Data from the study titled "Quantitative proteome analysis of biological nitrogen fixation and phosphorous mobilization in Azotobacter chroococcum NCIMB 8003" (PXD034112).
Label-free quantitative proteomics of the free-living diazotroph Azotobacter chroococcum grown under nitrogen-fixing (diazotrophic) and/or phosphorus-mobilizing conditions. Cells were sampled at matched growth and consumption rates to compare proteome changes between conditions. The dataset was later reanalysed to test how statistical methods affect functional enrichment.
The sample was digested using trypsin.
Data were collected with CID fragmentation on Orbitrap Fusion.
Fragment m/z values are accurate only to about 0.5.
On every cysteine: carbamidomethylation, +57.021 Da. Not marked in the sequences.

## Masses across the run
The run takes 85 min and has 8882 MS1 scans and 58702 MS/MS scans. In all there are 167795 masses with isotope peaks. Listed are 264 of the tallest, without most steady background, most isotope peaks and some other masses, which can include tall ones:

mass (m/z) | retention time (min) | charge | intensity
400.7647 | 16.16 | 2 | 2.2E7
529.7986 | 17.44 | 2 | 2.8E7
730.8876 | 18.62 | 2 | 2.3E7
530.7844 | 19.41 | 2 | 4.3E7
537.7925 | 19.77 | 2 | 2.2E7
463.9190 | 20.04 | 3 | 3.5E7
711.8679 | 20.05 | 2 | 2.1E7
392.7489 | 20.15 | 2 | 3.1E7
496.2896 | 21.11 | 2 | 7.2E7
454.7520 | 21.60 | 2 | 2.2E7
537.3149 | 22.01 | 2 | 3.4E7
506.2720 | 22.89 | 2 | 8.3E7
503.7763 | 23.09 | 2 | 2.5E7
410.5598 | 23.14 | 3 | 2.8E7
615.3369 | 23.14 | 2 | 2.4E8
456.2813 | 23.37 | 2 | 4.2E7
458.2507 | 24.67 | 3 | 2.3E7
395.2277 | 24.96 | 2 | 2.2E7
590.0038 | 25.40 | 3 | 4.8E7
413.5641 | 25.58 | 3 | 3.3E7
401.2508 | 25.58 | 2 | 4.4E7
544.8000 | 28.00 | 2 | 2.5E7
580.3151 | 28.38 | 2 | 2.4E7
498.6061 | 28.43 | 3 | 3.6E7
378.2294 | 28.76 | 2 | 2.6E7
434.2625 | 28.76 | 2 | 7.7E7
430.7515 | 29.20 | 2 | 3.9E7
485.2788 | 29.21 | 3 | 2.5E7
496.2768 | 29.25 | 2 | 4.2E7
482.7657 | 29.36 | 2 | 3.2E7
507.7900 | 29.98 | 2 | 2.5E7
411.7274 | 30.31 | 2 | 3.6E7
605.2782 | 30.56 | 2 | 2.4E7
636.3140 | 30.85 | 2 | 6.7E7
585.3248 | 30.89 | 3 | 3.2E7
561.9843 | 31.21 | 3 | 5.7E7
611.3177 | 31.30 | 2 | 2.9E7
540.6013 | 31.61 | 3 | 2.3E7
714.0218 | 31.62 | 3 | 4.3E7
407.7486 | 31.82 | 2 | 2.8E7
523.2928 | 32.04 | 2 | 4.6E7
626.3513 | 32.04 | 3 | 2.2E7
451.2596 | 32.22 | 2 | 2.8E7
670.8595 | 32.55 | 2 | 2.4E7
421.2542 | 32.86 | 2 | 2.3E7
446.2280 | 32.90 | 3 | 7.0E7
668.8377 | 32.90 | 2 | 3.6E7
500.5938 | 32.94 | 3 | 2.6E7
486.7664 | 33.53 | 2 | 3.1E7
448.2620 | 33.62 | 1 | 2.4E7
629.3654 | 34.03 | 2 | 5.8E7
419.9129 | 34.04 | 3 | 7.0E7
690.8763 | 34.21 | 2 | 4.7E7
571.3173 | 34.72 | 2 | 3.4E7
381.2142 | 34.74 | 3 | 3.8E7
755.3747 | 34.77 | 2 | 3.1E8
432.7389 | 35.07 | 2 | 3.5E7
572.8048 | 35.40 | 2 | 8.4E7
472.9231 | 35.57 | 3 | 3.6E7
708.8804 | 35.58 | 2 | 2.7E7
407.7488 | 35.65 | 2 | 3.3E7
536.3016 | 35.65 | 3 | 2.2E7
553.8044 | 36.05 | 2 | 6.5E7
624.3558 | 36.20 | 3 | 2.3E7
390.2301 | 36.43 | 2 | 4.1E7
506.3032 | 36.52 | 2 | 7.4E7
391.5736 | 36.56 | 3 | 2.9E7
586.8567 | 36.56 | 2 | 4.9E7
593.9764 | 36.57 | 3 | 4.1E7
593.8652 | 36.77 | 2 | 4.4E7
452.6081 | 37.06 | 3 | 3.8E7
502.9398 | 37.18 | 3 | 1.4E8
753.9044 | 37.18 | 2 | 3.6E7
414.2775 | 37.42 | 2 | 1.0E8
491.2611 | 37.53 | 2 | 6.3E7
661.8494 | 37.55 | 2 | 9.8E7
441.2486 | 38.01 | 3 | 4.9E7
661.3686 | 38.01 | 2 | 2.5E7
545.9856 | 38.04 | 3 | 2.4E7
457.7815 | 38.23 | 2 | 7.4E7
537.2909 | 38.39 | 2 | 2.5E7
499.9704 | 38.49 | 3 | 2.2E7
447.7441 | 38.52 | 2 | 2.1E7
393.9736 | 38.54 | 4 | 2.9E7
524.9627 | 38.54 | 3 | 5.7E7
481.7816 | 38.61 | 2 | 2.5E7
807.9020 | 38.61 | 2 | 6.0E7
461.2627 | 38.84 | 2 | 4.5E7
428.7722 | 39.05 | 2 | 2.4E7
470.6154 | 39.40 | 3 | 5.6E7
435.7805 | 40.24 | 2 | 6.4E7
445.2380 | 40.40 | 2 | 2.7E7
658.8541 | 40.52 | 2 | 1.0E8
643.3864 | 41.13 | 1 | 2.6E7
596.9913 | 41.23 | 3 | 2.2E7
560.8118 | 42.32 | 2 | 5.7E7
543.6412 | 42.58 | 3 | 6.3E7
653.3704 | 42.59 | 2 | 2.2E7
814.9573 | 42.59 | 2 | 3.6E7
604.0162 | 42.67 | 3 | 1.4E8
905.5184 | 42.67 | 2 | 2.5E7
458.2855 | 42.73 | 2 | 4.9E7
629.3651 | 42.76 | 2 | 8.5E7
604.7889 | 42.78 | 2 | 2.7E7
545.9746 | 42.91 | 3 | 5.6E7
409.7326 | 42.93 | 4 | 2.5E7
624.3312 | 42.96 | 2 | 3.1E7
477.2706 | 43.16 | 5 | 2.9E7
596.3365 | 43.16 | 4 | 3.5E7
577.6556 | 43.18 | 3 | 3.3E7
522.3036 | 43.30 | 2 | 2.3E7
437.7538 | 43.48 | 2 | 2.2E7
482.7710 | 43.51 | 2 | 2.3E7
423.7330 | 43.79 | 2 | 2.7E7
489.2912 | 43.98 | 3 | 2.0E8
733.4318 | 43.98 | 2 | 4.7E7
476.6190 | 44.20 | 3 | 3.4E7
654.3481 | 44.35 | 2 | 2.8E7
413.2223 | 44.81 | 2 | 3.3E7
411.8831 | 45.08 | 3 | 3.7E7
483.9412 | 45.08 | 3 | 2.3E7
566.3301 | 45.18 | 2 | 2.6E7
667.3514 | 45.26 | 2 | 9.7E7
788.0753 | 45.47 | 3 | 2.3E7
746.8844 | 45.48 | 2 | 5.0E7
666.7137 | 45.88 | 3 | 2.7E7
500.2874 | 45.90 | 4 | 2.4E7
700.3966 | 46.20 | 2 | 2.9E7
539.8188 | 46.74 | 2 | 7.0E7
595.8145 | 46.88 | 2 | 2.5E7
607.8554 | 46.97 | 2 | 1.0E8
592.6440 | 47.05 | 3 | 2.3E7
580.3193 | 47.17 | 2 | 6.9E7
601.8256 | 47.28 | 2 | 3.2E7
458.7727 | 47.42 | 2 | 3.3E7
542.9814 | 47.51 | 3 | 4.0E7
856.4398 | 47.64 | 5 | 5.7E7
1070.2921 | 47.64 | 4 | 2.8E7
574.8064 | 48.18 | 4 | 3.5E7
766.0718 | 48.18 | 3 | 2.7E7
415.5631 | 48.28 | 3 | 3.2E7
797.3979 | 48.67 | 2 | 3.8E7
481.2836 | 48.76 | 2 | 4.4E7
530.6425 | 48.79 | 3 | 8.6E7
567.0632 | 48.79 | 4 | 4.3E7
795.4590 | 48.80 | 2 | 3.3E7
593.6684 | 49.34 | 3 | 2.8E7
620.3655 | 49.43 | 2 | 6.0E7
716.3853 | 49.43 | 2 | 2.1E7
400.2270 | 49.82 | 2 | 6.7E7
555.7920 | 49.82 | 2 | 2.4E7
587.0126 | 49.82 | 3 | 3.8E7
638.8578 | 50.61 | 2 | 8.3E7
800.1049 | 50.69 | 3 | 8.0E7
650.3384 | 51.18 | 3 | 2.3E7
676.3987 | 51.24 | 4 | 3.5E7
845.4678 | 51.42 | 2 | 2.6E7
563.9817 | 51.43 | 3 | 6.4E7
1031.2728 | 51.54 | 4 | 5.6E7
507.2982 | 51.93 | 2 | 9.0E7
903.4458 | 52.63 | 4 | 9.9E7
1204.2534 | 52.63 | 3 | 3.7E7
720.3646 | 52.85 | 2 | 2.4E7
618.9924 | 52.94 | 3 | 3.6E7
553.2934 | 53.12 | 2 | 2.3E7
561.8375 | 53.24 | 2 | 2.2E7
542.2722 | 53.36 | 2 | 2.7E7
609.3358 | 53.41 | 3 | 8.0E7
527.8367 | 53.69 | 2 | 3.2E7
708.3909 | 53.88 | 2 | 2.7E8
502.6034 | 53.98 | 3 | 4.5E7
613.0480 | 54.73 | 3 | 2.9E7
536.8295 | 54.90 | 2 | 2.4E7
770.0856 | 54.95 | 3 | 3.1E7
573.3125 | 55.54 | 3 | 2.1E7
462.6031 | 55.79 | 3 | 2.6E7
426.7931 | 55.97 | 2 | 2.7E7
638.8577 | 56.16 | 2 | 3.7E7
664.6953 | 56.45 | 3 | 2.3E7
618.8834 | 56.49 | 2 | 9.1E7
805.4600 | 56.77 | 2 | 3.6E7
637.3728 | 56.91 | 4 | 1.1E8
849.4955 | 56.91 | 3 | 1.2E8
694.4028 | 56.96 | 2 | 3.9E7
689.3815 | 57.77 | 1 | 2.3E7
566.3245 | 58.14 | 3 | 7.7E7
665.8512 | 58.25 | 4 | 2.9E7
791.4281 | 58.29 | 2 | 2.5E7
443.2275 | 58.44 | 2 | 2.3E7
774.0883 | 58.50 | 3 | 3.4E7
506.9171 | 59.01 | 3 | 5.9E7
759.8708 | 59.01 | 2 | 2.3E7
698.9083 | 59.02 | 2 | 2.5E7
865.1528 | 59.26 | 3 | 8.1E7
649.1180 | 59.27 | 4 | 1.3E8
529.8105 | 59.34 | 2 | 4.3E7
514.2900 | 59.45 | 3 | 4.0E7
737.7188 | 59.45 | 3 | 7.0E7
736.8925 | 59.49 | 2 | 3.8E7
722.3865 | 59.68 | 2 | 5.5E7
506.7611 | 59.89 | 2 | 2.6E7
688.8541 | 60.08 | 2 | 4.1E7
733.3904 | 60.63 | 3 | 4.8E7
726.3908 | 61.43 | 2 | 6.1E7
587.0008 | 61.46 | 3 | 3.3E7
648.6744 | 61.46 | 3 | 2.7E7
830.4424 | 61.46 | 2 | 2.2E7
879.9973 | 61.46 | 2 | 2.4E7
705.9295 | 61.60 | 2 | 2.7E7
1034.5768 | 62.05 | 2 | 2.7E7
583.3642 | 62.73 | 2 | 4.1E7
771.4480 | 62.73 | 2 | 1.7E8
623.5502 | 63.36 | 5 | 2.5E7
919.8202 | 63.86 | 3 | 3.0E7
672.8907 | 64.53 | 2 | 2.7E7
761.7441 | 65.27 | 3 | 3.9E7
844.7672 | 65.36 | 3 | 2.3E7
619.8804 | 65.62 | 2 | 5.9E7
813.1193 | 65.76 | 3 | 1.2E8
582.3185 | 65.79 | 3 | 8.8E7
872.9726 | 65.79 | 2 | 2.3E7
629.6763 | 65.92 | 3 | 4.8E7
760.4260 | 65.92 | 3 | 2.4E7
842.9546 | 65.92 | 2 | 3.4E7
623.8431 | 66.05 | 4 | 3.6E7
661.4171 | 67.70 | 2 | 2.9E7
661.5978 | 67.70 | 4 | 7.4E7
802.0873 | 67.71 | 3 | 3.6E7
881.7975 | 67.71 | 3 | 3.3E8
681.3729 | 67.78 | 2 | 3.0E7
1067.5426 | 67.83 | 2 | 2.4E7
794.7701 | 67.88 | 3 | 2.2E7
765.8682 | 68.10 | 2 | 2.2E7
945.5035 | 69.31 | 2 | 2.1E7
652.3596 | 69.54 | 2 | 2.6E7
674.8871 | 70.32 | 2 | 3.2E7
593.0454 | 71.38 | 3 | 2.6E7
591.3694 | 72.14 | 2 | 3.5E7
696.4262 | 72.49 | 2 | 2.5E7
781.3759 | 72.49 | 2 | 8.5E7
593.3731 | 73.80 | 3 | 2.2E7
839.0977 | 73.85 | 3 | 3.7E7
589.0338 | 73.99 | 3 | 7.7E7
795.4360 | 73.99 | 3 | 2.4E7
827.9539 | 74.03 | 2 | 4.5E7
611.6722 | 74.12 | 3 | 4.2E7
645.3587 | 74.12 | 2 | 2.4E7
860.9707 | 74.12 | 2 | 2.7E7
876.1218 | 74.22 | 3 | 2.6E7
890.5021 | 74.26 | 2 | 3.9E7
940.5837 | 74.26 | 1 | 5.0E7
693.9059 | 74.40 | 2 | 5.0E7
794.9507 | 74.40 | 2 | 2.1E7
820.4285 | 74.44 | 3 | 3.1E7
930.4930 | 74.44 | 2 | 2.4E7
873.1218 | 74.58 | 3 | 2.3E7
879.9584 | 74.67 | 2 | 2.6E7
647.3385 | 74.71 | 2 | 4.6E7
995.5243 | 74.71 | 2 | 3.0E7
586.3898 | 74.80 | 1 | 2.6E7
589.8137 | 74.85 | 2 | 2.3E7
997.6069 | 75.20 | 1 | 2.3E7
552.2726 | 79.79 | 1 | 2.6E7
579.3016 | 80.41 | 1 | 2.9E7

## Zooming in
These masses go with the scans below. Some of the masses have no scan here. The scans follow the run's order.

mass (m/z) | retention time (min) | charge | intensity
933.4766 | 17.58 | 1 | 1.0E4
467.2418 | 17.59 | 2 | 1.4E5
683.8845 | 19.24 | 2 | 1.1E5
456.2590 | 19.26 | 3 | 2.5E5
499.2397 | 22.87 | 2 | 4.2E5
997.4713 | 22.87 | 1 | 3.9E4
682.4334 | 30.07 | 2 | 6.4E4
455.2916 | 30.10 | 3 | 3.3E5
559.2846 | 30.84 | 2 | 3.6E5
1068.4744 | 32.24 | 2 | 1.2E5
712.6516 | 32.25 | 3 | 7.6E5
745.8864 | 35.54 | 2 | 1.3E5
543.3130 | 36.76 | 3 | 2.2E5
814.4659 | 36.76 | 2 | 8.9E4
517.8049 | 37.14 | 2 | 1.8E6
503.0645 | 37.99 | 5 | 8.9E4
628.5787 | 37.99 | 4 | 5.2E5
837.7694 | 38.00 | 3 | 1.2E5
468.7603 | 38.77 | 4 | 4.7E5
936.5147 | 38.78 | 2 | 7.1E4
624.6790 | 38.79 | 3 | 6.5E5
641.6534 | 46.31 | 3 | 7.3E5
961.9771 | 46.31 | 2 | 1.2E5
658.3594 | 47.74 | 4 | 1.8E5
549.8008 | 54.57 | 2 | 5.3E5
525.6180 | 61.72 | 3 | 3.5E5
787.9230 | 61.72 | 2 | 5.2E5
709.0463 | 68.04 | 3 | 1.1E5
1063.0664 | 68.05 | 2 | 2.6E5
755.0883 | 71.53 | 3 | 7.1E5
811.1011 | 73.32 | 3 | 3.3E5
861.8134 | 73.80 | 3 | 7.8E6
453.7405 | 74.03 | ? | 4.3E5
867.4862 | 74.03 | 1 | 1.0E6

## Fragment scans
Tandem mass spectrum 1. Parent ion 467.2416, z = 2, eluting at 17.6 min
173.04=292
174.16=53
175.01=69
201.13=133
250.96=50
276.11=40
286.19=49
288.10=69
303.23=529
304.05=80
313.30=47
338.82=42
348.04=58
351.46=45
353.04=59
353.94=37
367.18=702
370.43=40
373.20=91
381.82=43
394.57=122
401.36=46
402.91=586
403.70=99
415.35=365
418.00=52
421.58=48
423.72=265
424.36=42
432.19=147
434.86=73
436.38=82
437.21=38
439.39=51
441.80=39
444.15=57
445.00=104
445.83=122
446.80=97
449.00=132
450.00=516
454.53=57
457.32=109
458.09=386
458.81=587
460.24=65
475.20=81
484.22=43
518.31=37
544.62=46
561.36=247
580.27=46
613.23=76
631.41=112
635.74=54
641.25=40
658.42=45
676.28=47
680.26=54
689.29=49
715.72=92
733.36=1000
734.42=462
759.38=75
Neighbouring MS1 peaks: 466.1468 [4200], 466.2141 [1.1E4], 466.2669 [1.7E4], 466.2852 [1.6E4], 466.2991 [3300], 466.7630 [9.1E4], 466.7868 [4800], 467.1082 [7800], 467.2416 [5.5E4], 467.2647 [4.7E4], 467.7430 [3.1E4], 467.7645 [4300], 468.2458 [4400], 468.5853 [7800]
Assigned peaks: 303.23 y2 +KR; 432.19 y3 +E; 561.36 y4 +E; 676.28 y5 +D; 733.36 y6 +G; 367.18 y6(2+); 423.72 y7(2+) +L; 201.13 b2 +SL; 373.20 b4 +GD; 631.41 b6 +EE; 759.38 b7 +K; 286.19 y2-NH3; 658.42 y5-H2O; 484.22 b5-H2O; 613.23 b6-H2O; 173.04 a2; 458.09 precursor-H2O(2+); 734.42 y6 isotope
Ranked matches:
1. SLGDEEKR (firm)

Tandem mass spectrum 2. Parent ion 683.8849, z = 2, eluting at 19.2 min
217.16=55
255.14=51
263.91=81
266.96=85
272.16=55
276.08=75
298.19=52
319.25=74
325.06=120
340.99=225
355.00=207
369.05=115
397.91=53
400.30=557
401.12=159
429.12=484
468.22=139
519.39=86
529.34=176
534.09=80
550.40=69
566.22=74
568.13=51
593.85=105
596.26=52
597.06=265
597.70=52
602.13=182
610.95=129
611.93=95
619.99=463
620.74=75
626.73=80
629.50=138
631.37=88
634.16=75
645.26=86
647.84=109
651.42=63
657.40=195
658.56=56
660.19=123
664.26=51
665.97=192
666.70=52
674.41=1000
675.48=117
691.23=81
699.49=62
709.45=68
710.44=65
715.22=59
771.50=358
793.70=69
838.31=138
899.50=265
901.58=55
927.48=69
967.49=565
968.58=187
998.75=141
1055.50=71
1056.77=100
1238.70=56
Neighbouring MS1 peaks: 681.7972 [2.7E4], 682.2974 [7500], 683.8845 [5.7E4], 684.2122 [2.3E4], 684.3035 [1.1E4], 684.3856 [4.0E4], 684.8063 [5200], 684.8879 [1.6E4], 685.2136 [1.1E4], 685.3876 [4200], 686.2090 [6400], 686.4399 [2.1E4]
Assigned peaks: 400.30 y3 +PRK; 529.34 y4 +E; 771.50 y6 +LE; 899.50 y7 +K; 998.75 y8 +V; 1055.50 y9 +G; 597.06 y10(2+) +H; 369.05 b4; 468.22 b5 +V; 596.26 b6 +K; 709.45 b7 +L; 838.31 b8 +E; 967.49 b9 +E; 610.95 b11(2+) +PR; 519.39 y9-H2O(2+); 631.37 y11-H2O(2+); 674.41 precursor-H2O(2+); 401.12 y3 isotope; 968.58 b9 isotope
Ranked matches:
1. SSHGVKLEEPRK (firm)

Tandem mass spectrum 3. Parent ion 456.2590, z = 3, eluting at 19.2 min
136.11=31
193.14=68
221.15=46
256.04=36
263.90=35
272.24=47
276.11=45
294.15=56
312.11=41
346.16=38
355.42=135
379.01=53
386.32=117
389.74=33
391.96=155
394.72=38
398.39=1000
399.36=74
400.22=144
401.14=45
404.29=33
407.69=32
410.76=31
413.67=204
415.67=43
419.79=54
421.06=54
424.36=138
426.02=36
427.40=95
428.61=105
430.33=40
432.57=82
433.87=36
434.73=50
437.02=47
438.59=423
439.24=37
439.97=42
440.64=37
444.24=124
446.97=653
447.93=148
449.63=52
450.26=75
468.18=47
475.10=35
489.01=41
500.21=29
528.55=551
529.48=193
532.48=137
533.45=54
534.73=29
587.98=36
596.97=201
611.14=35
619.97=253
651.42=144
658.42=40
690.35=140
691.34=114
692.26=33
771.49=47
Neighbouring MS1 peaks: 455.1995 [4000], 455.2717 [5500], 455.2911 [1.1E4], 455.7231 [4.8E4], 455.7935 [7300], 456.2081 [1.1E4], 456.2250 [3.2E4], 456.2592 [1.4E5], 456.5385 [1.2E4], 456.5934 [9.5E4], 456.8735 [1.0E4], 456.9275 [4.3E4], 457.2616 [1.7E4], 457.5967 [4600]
Same neutral mass as scan 2, at another charge and at about the same time. The peaks in common include scan 2's b5, y3, y6 and y10(2+).
Assigned peaks: 400.22 y3 +PRK; 658.42 y5 +EE; 771.49 y6 +L; 386.32 y6(2+); 528.55 y9(2+) +GVK; 596.97 y10(2+) +H; 398.39 y10(3+); 427.40 y11(3+) +S; 312.11 b3 +SSH; 468.18 b5 +GV; 355.42 b7(2+) +KL; 294.15 b3-H2O; 401.14 y3 isotope
Ranked matches:
1. SSHGVKLEEPRK (firm)

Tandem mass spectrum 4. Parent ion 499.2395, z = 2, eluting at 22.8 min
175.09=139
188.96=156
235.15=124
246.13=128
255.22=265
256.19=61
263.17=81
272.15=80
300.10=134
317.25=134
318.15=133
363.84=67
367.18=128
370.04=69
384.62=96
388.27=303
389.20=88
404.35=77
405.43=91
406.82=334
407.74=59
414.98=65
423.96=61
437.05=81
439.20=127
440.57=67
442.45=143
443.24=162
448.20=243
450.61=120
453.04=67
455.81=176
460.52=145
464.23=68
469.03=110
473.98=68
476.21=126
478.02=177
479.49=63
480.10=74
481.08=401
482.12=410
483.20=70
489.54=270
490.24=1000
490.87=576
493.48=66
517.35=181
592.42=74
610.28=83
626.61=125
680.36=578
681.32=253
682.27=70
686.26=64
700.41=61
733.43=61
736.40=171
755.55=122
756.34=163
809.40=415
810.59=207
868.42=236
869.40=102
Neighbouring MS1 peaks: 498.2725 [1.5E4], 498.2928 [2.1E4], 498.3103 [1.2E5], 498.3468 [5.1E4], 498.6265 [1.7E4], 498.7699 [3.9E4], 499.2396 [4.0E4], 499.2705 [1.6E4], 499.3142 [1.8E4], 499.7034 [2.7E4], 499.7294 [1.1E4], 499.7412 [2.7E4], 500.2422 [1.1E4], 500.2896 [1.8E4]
Assigned peaks: 175.09 y1 +R; 246.13 y2 +A; 317.25 y3 +A; 388.27 y4 +A; 517.35 y5 +E; 680.36 y6 +Y; 809.40 y7 +E; 405.43 y7(2+); 455.81 y8(2+) +T; 318.15 b3 +STE; 481.08 b4 +Y; 610.28 b5 +E; 300.10 b3-H2O; 464.23 b4-NH3; 490.24 precursor-H2O(2+); 389.20 y4 isotope; 810.59 y7 isotope
Ranked matches:
1. STEYEAAAR (firm)

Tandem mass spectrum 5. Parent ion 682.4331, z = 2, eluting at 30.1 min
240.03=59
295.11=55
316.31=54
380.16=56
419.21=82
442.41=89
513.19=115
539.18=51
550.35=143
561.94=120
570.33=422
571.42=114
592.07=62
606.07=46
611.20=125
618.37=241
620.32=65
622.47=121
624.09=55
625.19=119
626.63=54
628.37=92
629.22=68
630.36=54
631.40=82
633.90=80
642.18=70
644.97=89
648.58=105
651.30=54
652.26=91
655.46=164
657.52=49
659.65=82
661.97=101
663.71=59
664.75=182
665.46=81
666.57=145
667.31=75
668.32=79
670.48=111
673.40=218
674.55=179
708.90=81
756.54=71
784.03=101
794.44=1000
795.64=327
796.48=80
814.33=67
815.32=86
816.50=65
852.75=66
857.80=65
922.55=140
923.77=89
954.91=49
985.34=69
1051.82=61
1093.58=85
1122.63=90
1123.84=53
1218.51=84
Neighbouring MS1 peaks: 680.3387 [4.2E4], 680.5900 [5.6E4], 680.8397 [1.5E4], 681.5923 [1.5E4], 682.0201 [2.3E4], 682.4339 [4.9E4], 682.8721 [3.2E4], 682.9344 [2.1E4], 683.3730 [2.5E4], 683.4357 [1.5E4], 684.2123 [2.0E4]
Assigned peaks: 513.19 y4; 794.44 y7 +PAL; 922.55 y8 +K; 1122.63 y10 +AE; 561.94 y10(2+); 618.37 y11(2+) +L; 570.33 b5; 667.31 b6 +P; 295.11 b3-H2O; 673.40 precursor-H2O(2+); 571.42 b5 isotope; 795.64 y7 isotope
Ranked matches:
1. KLAEKPALLQPR (firm)

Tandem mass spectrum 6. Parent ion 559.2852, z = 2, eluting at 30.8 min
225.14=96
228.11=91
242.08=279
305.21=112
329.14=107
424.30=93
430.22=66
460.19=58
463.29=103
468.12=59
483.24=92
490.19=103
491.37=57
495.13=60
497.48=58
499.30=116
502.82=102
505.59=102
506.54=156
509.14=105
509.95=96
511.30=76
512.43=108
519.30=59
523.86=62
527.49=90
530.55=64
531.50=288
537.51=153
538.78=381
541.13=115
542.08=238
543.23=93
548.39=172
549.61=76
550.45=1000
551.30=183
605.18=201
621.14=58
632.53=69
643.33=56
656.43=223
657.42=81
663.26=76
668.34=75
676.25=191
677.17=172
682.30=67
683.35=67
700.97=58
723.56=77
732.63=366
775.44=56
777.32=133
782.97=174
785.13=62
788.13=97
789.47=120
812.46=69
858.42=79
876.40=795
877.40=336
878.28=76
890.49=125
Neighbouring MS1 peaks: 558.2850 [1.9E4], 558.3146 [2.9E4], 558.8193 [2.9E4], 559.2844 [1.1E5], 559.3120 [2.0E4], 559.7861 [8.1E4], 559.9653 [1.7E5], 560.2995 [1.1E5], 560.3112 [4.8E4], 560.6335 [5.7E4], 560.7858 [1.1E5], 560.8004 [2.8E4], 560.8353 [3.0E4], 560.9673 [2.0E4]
Assigned peaks: 490.19 y4; 605.18 y5 +D; 676.25 y6 +A; 789.47 y7 +L; 876.40 y8 +S; 502.82 y9(2+) +Q; 242.08 b2 +LQ; 329.14 b3 +S; 858.42 y8-H2O; 225.14 b2-NH3; 424.30 b4-H2O; 668.34 b7-NH3; 550.45 precursor-H2O(2+); 877.40 y8 isotope
Ranked matches:
1. LQSLADGEER (good)

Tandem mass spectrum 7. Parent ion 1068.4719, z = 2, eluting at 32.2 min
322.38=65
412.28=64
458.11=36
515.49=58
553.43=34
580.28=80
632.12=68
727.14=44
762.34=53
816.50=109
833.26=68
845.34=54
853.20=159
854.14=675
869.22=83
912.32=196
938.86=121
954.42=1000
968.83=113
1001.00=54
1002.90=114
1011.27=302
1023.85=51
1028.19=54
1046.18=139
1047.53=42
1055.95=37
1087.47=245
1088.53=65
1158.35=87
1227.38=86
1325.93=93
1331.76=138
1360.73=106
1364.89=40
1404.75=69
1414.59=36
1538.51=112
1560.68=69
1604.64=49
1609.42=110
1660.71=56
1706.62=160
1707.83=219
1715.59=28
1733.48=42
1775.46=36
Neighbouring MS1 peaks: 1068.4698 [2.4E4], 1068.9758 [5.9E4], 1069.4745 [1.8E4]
Assigned peaks: 869.22 y7; 1087.47 y9 +SM; 1158.35 y10 +A; 1538.51 y13 +CGY; 1609.42 y14 +A; 1706.62 y15 +P; 854.14 y15(2+); 968.83 y18(2+) +SAA; 1604.64 b16; 412.28 b5-H2O; 580.28 b7-H2O; 1715.59 b17-NH3; 1088.53 y9 isotope
Ranked matches:
1. EASAAPACGYASMHAEQQEK (good)

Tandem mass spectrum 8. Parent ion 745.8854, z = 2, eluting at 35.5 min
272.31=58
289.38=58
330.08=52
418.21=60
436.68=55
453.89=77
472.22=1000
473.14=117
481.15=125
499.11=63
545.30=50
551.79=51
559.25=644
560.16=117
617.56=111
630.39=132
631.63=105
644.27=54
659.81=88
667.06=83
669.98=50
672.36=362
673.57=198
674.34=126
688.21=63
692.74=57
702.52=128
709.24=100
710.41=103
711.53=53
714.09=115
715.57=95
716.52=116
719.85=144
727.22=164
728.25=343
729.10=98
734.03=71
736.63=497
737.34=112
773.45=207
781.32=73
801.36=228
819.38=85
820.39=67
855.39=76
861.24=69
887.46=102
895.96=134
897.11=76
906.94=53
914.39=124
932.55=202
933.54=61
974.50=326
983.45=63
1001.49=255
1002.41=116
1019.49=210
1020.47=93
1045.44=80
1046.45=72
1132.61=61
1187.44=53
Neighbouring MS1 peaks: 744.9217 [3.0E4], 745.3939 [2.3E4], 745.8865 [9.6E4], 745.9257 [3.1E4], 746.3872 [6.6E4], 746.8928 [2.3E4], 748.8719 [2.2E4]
Assigned peaks: 472.22 y4; 559.25 y5 +S; 672.36 y6 +L; 773.45 y7 +T; 887.46 y8 +N; 974.50 y9 +S; 1045.44 y10 +A; 1132.61 y11 +S; 617.56 y12(2+) +T; 702.52 y14(2+) +VA; 819.38 b9; 932.55 b10 +L; 1019.49 b11 +S; 1187.44 b13 +PA; 499.11 b6-H2O; 801.36 b9-H2O; 914.39 b10-H2O; 1001.49 b11-H2O; 418.21 a5; 736.63 precursor-H2O(2+); 473.14 y4 isotope; 560.16 y5 isotope; 933.54 b10 isotope; 1002.41 b11-H2O isotope; 1020.47 b11 isotope
Ranked matches:
1. SVATSASNTLSPAER (firm)

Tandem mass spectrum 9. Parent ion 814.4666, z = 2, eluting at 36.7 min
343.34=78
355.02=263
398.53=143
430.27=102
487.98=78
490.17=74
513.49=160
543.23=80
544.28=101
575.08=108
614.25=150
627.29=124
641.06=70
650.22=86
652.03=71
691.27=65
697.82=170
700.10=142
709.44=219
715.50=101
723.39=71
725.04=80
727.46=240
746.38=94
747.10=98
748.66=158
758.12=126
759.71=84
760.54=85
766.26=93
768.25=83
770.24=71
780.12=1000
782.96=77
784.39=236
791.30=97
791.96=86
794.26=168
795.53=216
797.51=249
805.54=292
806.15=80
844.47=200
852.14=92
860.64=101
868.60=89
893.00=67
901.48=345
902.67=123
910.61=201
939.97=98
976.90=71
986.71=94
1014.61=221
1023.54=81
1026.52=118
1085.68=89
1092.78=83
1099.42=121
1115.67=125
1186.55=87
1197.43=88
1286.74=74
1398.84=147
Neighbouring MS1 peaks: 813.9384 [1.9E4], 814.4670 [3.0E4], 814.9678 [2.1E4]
Assigned peaks: 575.08 y5; 844.47 y8 +PAT; 901.48 y9 +G; 1014.61 y10 +L; 1115.67 y11 +T; 1186.55 y12 +A; 1398.84 y14 +IV; 700.10 y14(2+); 343.34 b3 +TKI; 513.49 b5 +VA; 614.25 b6 +T; 727.46 b7 +L; 784.39 b8 +G; 709.44 b7-H2O; 805.54 precursor-H2O(2+); 902.67 y9 isotope
Ranked matches:
1. TKIVATLGPATSSPER (firm)

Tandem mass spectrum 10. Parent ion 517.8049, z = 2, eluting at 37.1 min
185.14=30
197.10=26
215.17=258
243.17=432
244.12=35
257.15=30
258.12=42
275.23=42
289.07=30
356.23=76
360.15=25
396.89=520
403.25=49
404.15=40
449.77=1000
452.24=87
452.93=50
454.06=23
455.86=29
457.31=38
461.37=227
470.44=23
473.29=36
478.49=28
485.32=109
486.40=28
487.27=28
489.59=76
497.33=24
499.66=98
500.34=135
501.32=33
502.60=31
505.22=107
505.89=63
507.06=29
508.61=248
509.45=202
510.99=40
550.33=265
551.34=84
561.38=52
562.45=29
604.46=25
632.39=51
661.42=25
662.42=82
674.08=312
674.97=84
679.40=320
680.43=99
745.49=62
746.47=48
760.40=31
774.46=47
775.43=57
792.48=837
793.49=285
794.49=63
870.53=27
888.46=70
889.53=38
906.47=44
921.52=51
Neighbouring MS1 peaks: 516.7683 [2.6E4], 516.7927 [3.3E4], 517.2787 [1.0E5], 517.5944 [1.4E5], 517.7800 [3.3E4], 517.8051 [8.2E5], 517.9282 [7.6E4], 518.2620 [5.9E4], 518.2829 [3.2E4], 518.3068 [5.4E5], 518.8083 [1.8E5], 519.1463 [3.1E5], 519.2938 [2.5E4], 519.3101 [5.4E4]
Assigned peaks: 275.23 y2 +QK; 403.25 y3 +K; 550.33 y4 +F; 679.40 y5 +E; 792.48 y6 +L; 396.89 y6(2+); 921.52 y7 +E; 461.37 y7(2+); 243.17 b2 +LE; 356.23 b3 +L; 485.32 b4 +E; 632.39 b5 +F; 760.40 b6 +K; 888.46 b7 +Q; 257.15 y2-H2O; 258.12 y2-NH3; 661.42 y5-H2O; 662.42 y5-NH3; 774.46 y6-H2O; 775.43 y6-NH3; 452.24 y7-H2O(2+); 870.53 b7-H2O; 215.17 a2; 457.31 a4; 508.61 precursor-H2O(2+); 486.40 b4 isotope; 551.34 y4 isotope; 680.43 y5 isotope; 793.49 y6 isotope; 889.53 b7 isotope
Ranked matches:
1. LELEFKQK (firm)

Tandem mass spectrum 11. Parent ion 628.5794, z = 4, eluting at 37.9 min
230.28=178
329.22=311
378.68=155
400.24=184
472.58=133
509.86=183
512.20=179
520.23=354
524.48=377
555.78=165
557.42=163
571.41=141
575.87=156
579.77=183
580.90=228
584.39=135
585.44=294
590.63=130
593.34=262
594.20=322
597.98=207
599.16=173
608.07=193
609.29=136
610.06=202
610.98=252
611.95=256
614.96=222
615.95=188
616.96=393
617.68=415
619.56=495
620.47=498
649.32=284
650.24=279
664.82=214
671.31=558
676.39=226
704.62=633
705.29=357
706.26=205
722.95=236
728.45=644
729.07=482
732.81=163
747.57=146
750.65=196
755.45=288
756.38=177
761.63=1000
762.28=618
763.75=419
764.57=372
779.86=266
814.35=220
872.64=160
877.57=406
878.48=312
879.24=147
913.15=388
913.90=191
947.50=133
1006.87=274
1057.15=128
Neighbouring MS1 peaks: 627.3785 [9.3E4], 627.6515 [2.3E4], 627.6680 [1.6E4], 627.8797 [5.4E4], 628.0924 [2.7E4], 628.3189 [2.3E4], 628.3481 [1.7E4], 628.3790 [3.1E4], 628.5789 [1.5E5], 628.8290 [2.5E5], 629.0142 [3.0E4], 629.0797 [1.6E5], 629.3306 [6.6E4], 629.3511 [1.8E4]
Assigned peaks: 520.23 y4; 619.56 y5 +V; 378.68 y6(2+) +H; 524.48 y9(2+) +GAY; 580.90 y10(2+) +I; 649.32 y11(2+) +H; 763.75 y13(2+) +TQ; 509.86 y13(3+); 877.57 y16(2+) +GGI; 913.15 y17(2+) +A; 671.31 y19(3+) +GE; 728.45 y21(3+) +AT; 230.28 b2 +TK; 329.22 b3 +V; 400.24 b4 +A; 872.64 b10; 608.07 b13(2+) +ITQ; 676.39 b14(2+) +H; 732.81 b15(2+) +I; 761.63 b16(2+) or y22(3+)
Ranked matches:
1. TKVATGEAGGITQHIGAYHVETDR (firm)

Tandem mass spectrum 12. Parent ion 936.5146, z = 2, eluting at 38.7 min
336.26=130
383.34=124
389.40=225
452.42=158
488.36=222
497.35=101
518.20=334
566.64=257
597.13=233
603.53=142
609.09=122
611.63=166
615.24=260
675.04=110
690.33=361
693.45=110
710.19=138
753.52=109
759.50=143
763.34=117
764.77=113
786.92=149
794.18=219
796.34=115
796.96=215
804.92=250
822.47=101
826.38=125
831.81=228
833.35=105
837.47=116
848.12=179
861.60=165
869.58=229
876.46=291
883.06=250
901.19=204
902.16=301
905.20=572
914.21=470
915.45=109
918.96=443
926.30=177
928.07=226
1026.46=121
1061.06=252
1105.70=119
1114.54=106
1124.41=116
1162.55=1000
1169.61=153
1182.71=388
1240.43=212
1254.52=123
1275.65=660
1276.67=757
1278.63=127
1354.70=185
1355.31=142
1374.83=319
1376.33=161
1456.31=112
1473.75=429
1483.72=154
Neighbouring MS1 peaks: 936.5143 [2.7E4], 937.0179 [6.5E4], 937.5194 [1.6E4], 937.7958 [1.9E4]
Assigned peaks: 389.40 y4; 518.20 y5 +E; 690.33 y7 +GD; 876.46 y8 +W; 1162.55 y11 +GTQ; 1275.65 y12 +L; 1374.83 y13 +V; 1473.75 y14 +V; 786.92 y15(2+) +V; 1182.71 b11; 1354.70 b13 +GD; 1483.72 b14 +E; 693.45 b7-NH3
Ranked matches:
1. GKNVVVLGTQWGDEGKGK (firm)

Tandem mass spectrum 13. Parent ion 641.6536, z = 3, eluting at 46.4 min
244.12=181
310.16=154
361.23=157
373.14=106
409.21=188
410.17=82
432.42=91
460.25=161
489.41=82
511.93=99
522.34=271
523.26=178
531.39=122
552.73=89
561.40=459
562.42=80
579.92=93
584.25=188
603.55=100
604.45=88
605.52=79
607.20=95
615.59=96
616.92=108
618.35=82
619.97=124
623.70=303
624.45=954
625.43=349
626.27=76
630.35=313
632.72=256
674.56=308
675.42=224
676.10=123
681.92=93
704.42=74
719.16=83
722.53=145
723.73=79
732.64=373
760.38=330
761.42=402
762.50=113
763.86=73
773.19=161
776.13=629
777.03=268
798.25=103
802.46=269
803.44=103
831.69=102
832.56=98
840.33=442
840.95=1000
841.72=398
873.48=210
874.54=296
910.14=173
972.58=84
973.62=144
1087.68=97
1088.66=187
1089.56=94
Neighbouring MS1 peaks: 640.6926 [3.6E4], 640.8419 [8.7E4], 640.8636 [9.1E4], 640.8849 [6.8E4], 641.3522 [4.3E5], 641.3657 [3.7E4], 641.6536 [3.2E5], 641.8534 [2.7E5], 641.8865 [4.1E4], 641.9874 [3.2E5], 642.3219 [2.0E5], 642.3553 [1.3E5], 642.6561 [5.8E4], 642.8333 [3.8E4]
Assigned peaks: 361.23 y3 +GER; 674.56 y6 +ITV; 802.46 y7 +Q; 972.58 y9 +AV; 776.13 y14(2+); 840.33 y15(2+) +E; 244.12 b2 +NE; 373.14 b3 +E; 511.93 b9(2+); 681.92 b12(2+) +VQI; 460.25 y4 or b4; 561.40 y5 or b10(2+); 732.64 y13(2+) or b13(2+); 803.44 y7 isotope
Ranked matches:
1. NEESDGYRAVQITVGER (firm)

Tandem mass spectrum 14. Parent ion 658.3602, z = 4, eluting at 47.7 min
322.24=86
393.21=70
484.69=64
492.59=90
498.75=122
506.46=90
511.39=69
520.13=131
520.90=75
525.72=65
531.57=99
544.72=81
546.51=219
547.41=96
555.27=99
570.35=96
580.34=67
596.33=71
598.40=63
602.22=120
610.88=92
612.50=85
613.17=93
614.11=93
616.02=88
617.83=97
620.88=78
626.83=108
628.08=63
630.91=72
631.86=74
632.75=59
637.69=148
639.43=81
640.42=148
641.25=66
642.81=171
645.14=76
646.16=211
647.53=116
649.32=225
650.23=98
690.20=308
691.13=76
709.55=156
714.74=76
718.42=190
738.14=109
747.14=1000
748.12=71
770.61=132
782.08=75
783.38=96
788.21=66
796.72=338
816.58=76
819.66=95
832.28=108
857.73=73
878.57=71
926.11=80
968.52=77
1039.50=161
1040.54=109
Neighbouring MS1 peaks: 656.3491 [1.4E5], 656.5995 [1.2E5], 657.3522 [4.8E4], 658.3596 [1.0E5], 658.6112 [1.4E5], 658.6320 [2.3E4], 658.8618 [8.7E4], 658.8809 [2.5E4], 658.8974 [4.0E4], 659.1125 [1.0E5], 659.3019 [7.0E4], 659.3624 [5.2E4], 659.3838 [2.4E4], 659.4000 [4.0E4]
Assigned peaks: 878.57 y8; 546.51 y10(2+) +GR; 610.88 y11(2+) +E; 690.20 y13(2+) +AS; 747.14 y14(2+) +N; 796.72 y15(2+) +V; 531.57 y15(3+); 832.28 y16(2+) +A; 555.27 y16(3+); 322.24 b3 +AIH; 393.21 b4 +A; 506.46 b5 +L; 968.52 b9; 1039.50 b10 +A; 626.83 b12(2+) +VN; 819.66 b24(3+); 580.34 y5-NH3; 770.61 b15(2+) or y22(3+); 1040.54 b10 isotope
Ranked matches:
1. AIHALFEGEAVNASEGRPALHTALR (firm)

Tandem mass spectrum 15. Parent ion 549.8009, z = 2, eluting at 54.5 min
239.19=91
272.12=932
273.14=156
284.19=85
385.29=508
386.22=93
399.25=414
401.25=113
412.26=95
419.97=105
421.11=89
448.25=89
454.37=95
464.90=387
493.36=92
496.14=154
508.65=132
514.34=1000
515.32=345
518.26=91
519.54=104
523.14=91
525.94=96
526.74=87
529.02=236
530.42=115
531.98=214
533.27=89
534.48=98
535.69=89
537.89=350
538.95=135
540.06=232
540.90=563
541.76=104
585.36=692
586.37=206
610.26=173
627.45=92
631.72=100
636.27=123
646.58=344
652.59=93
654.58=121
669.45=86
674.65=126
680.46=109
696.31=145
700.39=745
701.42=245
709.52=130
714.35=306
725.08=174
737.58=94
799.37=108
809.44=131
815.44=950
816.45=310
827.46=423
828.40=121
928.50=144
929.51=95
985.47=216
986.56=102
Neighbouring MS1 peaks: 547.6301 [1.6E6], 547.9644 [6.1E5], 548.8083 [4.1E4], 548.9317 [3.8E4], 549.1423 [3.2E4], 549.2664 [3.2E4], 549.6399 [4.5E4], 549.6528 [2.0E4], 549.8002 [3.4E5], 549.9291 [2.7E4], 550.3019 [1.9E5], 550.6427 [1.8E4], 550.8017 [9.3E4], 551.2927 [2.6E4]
Assigned peaks: 272.12 y2 +PR; 385.29 y3 +I; 514.34 y4 +E; 585.36 y5 +A; 700.39 y6 +D; 815.44 y7 +D; 928.50 y8 +L; 464.90 y8(2+); 985.47 y9 +G; 493.36 y9(2+); 284.19 b3 +LGL; 399.25 b4 +D; 714.35 b7 +DAE; 827.46 b8 +I; 696.31 b7-H2O; 809.44 b8-H2O; 540.90 precursor-H2O(2+); 386.22 y3 isotope; 515.32 y4 isotope; 586.37 y5 isotope; 701.42 y6 isotope; 816.45 y7 isotope; 828.40 b8 isotope; 929.51 y8 isotope; 986.56 y9 isotope
Ranked matches:
1. LGLDDAEIPR (firm)

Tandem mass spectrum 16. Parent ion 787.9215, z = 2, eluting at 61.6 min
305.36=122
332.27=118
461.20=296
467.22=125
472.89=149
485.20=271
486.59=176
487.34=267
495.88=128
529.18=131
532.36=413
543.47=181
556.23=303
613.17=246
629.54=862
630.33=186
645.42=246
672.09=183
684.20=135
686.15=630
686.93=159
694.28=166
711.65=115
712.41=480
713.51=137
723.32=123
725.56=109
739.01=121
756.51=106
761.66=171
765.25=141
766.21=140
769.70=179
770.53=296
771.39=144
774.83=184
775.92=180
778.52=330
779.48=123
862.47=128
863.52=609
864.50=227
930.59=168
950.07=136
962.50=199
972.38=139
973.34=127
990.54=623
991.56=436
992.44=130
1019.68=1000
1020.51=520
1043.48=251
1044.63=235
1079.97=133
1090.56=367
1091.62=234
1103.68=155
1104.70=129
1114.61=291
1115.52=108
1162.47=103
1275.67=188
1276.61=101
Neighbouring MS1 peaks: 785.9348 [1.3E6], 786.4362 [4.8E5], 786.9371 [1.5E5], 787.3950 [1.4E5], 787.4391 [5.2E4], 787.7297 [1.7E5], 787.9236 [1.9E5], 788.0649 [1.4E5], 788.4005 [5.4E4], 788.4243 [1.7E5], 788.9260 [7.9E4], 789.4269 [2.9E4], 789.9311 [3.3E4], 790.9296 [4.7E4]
Assigned peaks: 332.27 y3 +NAK; 461.20 y4 +E; 532.36 y5 +A; 645.42 y6 +L; 863.52 y8 +AF; 962.50 y9 +V; 1019.68 y10 +G; 1090.56 y11 +A; 485.20 b6; 556.23 b7 +A; 613.17 b8 +G; 712.41 b9 +V; 930.59 b11 +AF; 1043.48 b12 +L; 1114.61 b13 +A; 467.22 b6-H2O; 694.28 b9-H2O; 778.52 precursor-H2O(2+); 713.51 b9 isotope; 864.50 y8 isotope; 1020.51 y10 isotope; 1091.62 y11 isotope; 1115.52 b13 isotope
Ranked matches:
1. AEAAAAAGVAFLAENAK (firm)

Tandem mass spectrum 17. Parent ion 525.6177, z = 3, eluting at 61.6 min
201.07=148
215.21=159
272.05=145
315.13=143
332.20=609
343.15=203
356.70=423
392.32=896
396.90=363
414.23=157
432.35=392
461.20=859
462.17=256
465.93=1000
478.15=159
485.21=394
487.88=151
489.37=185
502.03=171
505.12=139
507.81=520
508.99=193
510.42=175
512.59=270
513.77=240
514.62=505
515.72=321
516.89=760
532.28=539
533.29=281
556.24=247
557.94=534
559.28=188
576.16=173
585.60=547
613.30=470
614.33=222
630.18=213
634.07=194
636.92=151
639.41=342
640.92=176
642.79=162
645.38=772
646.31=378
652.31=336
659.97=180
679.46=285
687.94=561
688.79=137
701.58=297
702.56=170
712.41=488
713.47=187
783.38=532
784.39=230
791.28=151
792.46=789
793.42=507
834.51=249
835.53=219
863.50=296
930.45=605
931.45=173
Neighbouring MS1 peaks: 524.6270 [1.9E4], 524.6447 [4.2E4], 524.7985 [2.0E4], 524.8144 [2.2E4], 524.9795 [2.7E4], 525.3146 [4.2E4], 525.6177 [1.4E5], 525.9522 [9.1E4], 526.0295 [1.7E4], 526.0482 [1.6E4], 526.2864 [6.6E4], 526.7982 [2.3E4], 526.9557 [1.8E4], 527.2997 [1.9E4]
The same neutral mass as scan 16, in a different charge state and at about the same time. Shared peaks include scan 16's b8, b9, b11, y3, y4, y5, y6 and y8.
Assigned peaks: 332.20 y3 +NAK; 461.20 y4 +E; 532.28 y5 +A; 645.38 y6 +L; 792.46 y7 +F; 396.90 y7(2+); 863.50 y8 +A; 432.35 y8(2+); 510.42 y10(2+) +GV; 652.31 y14(2+); 687.94 y15(2+) +A; 201.07 b2 +AE; 272.05 b3 +A; 343.15 b4 +A; 414.23 b5 +A; 485.21 b6 +A; 556.24 b7 +A; 613.30 b8 +G; 712.41 b9 +V; 356.70 b9(2+); 783.38 b10 +A; 392.32 b10(2+); 930.45 b11 +F; 465.93 b11(2+); 557.94 b13(2+) +LA; 315.13 y3-NH3 or a4; 462.17 y4 isotope; 614.33 b8 isotope; 646.31 y6 isotope; 713.47 b9 isotope; 784.39 b10 isotope; 793.42 y7 isotope; 931.45 b11 isotope
Ranked matches:
1. AEAAAAAGVAFLAENAK (firm)

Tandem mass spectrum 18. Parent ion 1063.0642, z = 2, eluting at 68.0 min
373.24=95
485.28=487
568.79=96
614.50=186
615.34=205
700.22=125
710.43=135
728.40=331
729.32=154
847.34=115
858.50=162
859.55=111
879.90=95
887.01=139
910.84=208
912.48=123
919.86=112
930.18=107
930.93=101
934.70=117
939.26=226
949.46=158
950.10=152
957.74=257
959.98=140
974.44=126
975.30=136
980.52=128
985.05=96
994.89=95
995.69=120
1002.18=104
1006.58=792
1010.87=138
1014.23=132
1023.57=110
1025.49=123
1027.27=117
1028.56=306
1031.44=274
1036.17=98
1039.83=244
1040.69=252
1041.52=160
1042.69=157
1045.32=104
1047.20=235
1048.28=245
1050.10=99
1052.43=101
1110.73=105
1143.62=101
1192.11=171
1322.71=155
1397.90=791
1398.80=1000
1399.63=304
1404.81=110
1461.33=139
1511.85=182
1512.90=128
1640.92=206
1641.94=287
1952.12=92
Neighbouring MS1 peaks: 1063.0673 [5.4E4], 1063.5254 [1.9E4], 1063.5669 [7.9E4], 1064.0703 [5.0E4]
Assigned peaks: 485.28 y4; 614.50 y5 +E; 858.50 y7 +ML; 957.74 y8 +V; 1397.90 y13; 950.10 y18(2+); 1006.58 y19(2+) +L; 728.40 b7; 912.48 b9 +PS; 1040.69 b11 +AG; 1398.80 b14 +QVM; 1511.85 b15 +L; 1640.92 b16 +E; 710.43 b7-H2O or y6-NH3; 729.32 b7 isotope; 859.55 y7 isotope; 1041.52 b11 isotope; 1399.63 b14 isotope; 1512.90 b15 isotope
Ranked matches:
1. ILGSDLEPSAGQVMLEPNVR (firm)

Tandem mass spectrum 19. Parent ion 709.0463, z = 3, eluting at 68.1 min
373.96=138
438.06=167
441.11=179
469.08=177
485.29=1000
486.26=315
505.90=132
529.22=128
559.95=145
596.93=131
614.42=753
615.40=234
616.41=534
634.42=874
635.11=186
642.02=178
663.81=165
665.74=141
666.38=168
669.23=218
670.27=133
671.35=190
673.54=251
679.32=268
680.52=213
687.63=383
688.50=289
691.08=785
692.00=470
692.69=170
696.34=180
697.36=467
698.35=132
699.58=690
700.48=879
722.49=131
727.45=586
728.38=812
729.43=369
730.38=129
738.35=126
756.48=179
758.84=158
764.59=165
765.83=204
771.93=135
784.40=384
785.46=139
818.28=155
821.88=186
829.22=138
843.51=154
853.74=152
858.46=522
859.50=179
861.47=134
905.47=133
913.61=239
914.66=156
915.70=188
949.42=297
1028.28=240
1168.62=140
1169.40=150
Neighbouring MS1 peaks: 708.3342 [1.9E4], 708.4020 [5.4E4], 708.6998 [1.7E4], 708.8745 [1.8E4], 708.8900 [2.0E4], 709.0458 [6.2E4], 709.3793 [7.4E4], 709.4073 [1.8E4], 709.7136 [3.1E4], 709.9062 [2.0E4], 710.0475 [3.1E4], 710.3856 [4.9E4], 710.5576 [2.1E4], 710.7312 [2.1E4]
The same neutral mass as scan 18, at another charge and at about the same time. Recurring here: that scan's b7, y4, y5 and y7.
Assigned peaks: 485.29 y4; 614.42 y5 +E; 727.45 y6 +L; 858.46 y7 +M; 699.58 y13(2+); 728.38 b7; 1168.62 b12; 634.42 b13(2+) +V; 756.48 b15(2+) +ML; 615.40 y5 isotope; 729.43 b7 isotope; 859.50 y7 isotope
Ranked matches:
1. ILGSDLEPSAGQVMLEPNVR (good)

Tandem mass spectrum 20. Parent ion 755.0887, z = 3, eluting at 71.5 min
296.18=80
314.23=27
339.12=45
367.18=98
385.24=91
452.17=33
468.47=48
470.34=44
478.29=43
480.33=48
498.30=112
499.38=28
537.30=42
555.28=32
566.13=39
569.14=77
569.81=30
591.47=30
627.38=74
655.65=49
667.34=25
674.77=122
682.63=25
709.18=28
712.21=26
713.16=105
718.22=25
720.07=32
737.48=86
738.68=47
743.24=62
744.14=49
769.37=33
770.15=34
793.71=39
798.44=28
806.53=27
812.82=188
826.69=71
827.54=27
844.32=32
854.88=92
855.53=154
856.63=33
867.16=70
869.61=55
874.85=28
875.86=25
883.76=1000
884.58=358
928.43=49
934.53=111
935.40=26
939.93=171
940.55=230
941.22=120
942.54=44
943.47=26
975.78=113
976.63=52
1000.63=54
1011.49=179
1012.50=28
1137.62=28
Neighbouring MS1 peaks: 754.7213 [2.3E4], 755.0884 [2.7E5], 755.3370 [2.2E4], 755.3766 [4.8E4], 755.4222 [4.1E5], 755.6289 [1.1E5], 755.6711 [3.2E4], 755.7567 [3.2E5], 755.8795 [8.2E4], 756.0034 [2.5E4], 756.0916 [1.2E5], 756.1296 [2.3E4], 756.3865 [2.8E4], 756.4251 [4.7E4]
Assigned peaks: 798.44 y8; 591.47 y11(2+) +FVH; 713.16 y13(2+) +DQ; 826.69 y15(2+) +NI; 854.88 y16(2+) +G; 883.76 y17(2+) +G; 939.93 y18(2+) +L; 975.78 y19(2+) +A; 1011.49 y20(2+) +A; 674.77 y20(3+); 314.23 b3 +EIA; 385.24 b4 +A; 498.30 b5 +L; 555.28 b6 +G; 867.16 b17(2+); 296.18 b3-H2O; 367.18 b4-H2O; 480.33 b5-H2O; 537.30 b6-H2O; 499.38 b5 isotope
Ranked matches:
1. EIAALGGNIDQFVHPAVATALR (firm)

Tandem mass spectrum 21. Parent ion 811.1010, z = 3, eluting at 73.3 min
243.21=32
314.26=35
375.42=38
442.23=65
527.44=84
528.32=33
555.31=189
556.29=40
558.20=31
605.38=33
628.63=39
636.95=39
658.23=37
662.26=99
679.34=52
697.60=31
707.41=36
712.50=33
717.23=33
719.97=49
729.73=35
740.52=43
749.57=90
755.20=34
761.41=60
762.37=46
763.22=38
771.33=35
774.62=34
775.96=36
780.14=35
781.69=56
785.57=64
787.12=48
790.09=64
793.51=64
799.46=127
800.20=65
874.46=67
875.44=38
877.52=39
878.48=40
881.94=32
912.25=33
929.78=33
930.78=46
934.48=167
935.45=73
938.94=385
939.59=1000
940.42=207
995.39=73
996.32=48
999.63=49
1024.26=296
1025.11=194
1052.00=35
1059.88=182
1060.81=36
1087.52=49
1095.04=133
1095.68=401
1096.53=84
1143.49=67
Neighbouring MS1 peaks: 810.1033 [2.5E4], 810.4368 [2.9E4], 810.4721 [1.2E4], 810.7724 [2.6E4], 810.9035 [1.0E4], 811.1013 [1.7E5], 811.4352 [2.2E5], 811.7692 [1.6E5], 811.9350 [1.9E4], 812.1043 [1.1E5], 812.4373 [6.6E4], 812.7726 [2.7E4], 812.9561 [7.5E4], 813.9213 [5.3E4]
Assigned peaks: 877.52 y7; 934.48 y8 +G; 775.96 y13(2+); 938.94 y16(2+) +PTQ; 1024.26 y18(2+) +GI; 1059.88 y19(2+) +A; 1095.04 y20(2+) +A; 243.21 b2 +LE; 314.26 b3 +A; 442.23 b5 +AG; 555.31 b6 +I; 749.57 b14(2+); 527.44 a6; 556.29 b6 isotope; 935.45 y8 isotope
Ranked matches:
1. LEAAGIPTQFDKLLGDNECLVK (good)

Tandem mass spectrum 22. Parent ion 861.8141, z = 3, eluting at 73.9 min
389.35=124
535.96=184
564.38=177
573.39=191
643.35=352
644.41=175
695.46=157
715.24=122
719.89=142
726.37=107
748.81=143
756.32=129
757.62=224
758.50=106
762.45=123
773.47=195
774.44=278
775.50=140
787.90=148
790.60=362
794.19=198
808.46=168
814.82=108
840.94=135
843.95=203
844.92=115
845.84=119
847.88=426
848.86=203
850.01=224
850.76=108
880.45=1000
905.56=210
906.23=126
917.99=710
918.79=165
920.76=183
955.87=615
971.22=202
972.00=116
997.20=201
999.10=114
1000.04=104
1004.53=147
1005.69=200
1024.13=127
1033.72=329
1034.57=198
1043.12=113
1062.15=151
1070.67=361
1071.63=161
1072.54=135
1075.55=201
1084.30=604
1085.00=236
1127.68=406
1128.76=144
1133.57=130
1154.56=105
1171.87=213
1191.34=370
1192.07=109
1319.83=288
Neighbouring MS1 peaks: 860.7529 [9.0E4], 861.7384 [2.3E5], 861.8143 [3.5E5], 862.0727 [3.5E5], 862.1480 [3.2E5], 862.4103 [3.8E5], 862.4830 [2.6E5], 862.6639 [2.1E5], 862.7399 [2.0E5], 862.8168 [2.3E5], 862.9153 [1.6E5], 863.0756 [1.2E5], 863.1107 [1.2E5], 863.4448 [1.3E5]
Assigned peaks: 389.35 y3 +ITR; 573.39 y5 +AL; 773.47 y7 +SI; 1070.67 y10 +PLS; 535.96 y10(2+); 1127.68 y11 +G; 1043.12 y20(2+); 1171.87 y23(2+) +GEA; 757.62 b15(2+); 906.23 b18(2+) +PLS; 1154.56 b23(2+); 997.20 b20-H2O(2+); 1071.63 y10 isotope; 1128.76 y11 isotope
Ranked matches:
1. LQGEAPKPYAAGSWGPLSSIALITR (good)

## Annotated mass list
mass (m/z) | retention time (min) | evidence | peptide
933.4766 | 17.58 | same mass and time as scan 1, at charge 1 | SLGDEEKR
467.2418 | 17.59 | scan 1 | SLGDEEKR
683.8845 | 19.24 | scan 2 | SSHGVKLEEPRK
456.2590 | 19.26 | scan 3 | SSHGVKLEEPRK
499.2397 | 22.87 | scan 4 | STEYEAAAR
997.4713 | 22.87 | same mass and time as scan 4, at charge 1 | STEYEAAAR
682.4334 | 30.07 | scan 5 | KLAEKPALLQPR
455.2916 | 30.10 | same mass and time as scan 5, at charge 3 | KLAEKPALLQPR
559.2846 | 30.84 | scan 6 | LQSLADGEER
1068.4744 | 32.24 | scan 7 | EASAAPACGYASMHAEQQEK
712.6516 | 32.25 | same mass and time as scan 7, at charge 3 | EASAAPACGYASMHAEQQEK
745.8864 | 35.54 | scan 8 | SVATSASNTLSPAER
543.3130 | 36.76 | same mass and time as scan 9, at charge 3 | TKIVATLGPATSSPER
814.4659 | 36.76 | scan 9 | TKIVATLGPATSSPER
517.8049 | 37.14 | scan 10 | LELEFKQK
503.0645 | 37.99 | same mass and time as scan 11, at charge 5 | TKVATGEAGGITQHIGAYHVETDR
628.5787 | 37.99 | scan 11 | TKVATGEAGGITQHIGAYHVETDR
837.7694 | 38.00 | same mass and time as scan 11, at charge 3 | TKVATGEAGGITQHIGAYHVETDR
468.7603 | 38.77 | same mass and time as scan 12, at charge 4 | GKNVVVLGTQWGDEGKGK
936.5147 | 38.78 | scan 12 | GKNVVVLGTQWGDEGKGK
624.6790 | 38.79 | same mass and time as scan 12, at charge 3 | GKNVVVLGTQWGDEGKGK
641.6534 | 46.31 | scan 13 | NEESDGYRAVQITVGER
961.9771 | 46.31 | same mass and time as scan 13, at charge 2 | NEESDGYRAVQITVGER
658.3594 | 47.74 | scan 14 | AIHALFEGEAVNASEGRPALHTALR
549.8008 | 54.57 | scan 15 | LGLDDAEIPR
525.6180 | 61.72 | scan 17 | AEAAAAAGVAFLAENAK
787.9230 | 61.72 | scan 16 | AEAAAAAGVAFLAENAK
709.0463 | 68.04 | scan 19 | ILGSDLEPSAGQVMLEPNVR
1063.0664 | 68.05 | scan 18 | ILGSDLEPSAGQVMLEPNVR
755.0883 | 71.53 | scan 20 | EIAALGGNIDQFVHPAVATALR
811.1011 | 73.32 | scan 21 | LEAAGIPTQFDKLLGDNECLVK
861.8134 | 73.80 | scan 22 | LQGEAPKPYAAGSWGPLSSIALITR
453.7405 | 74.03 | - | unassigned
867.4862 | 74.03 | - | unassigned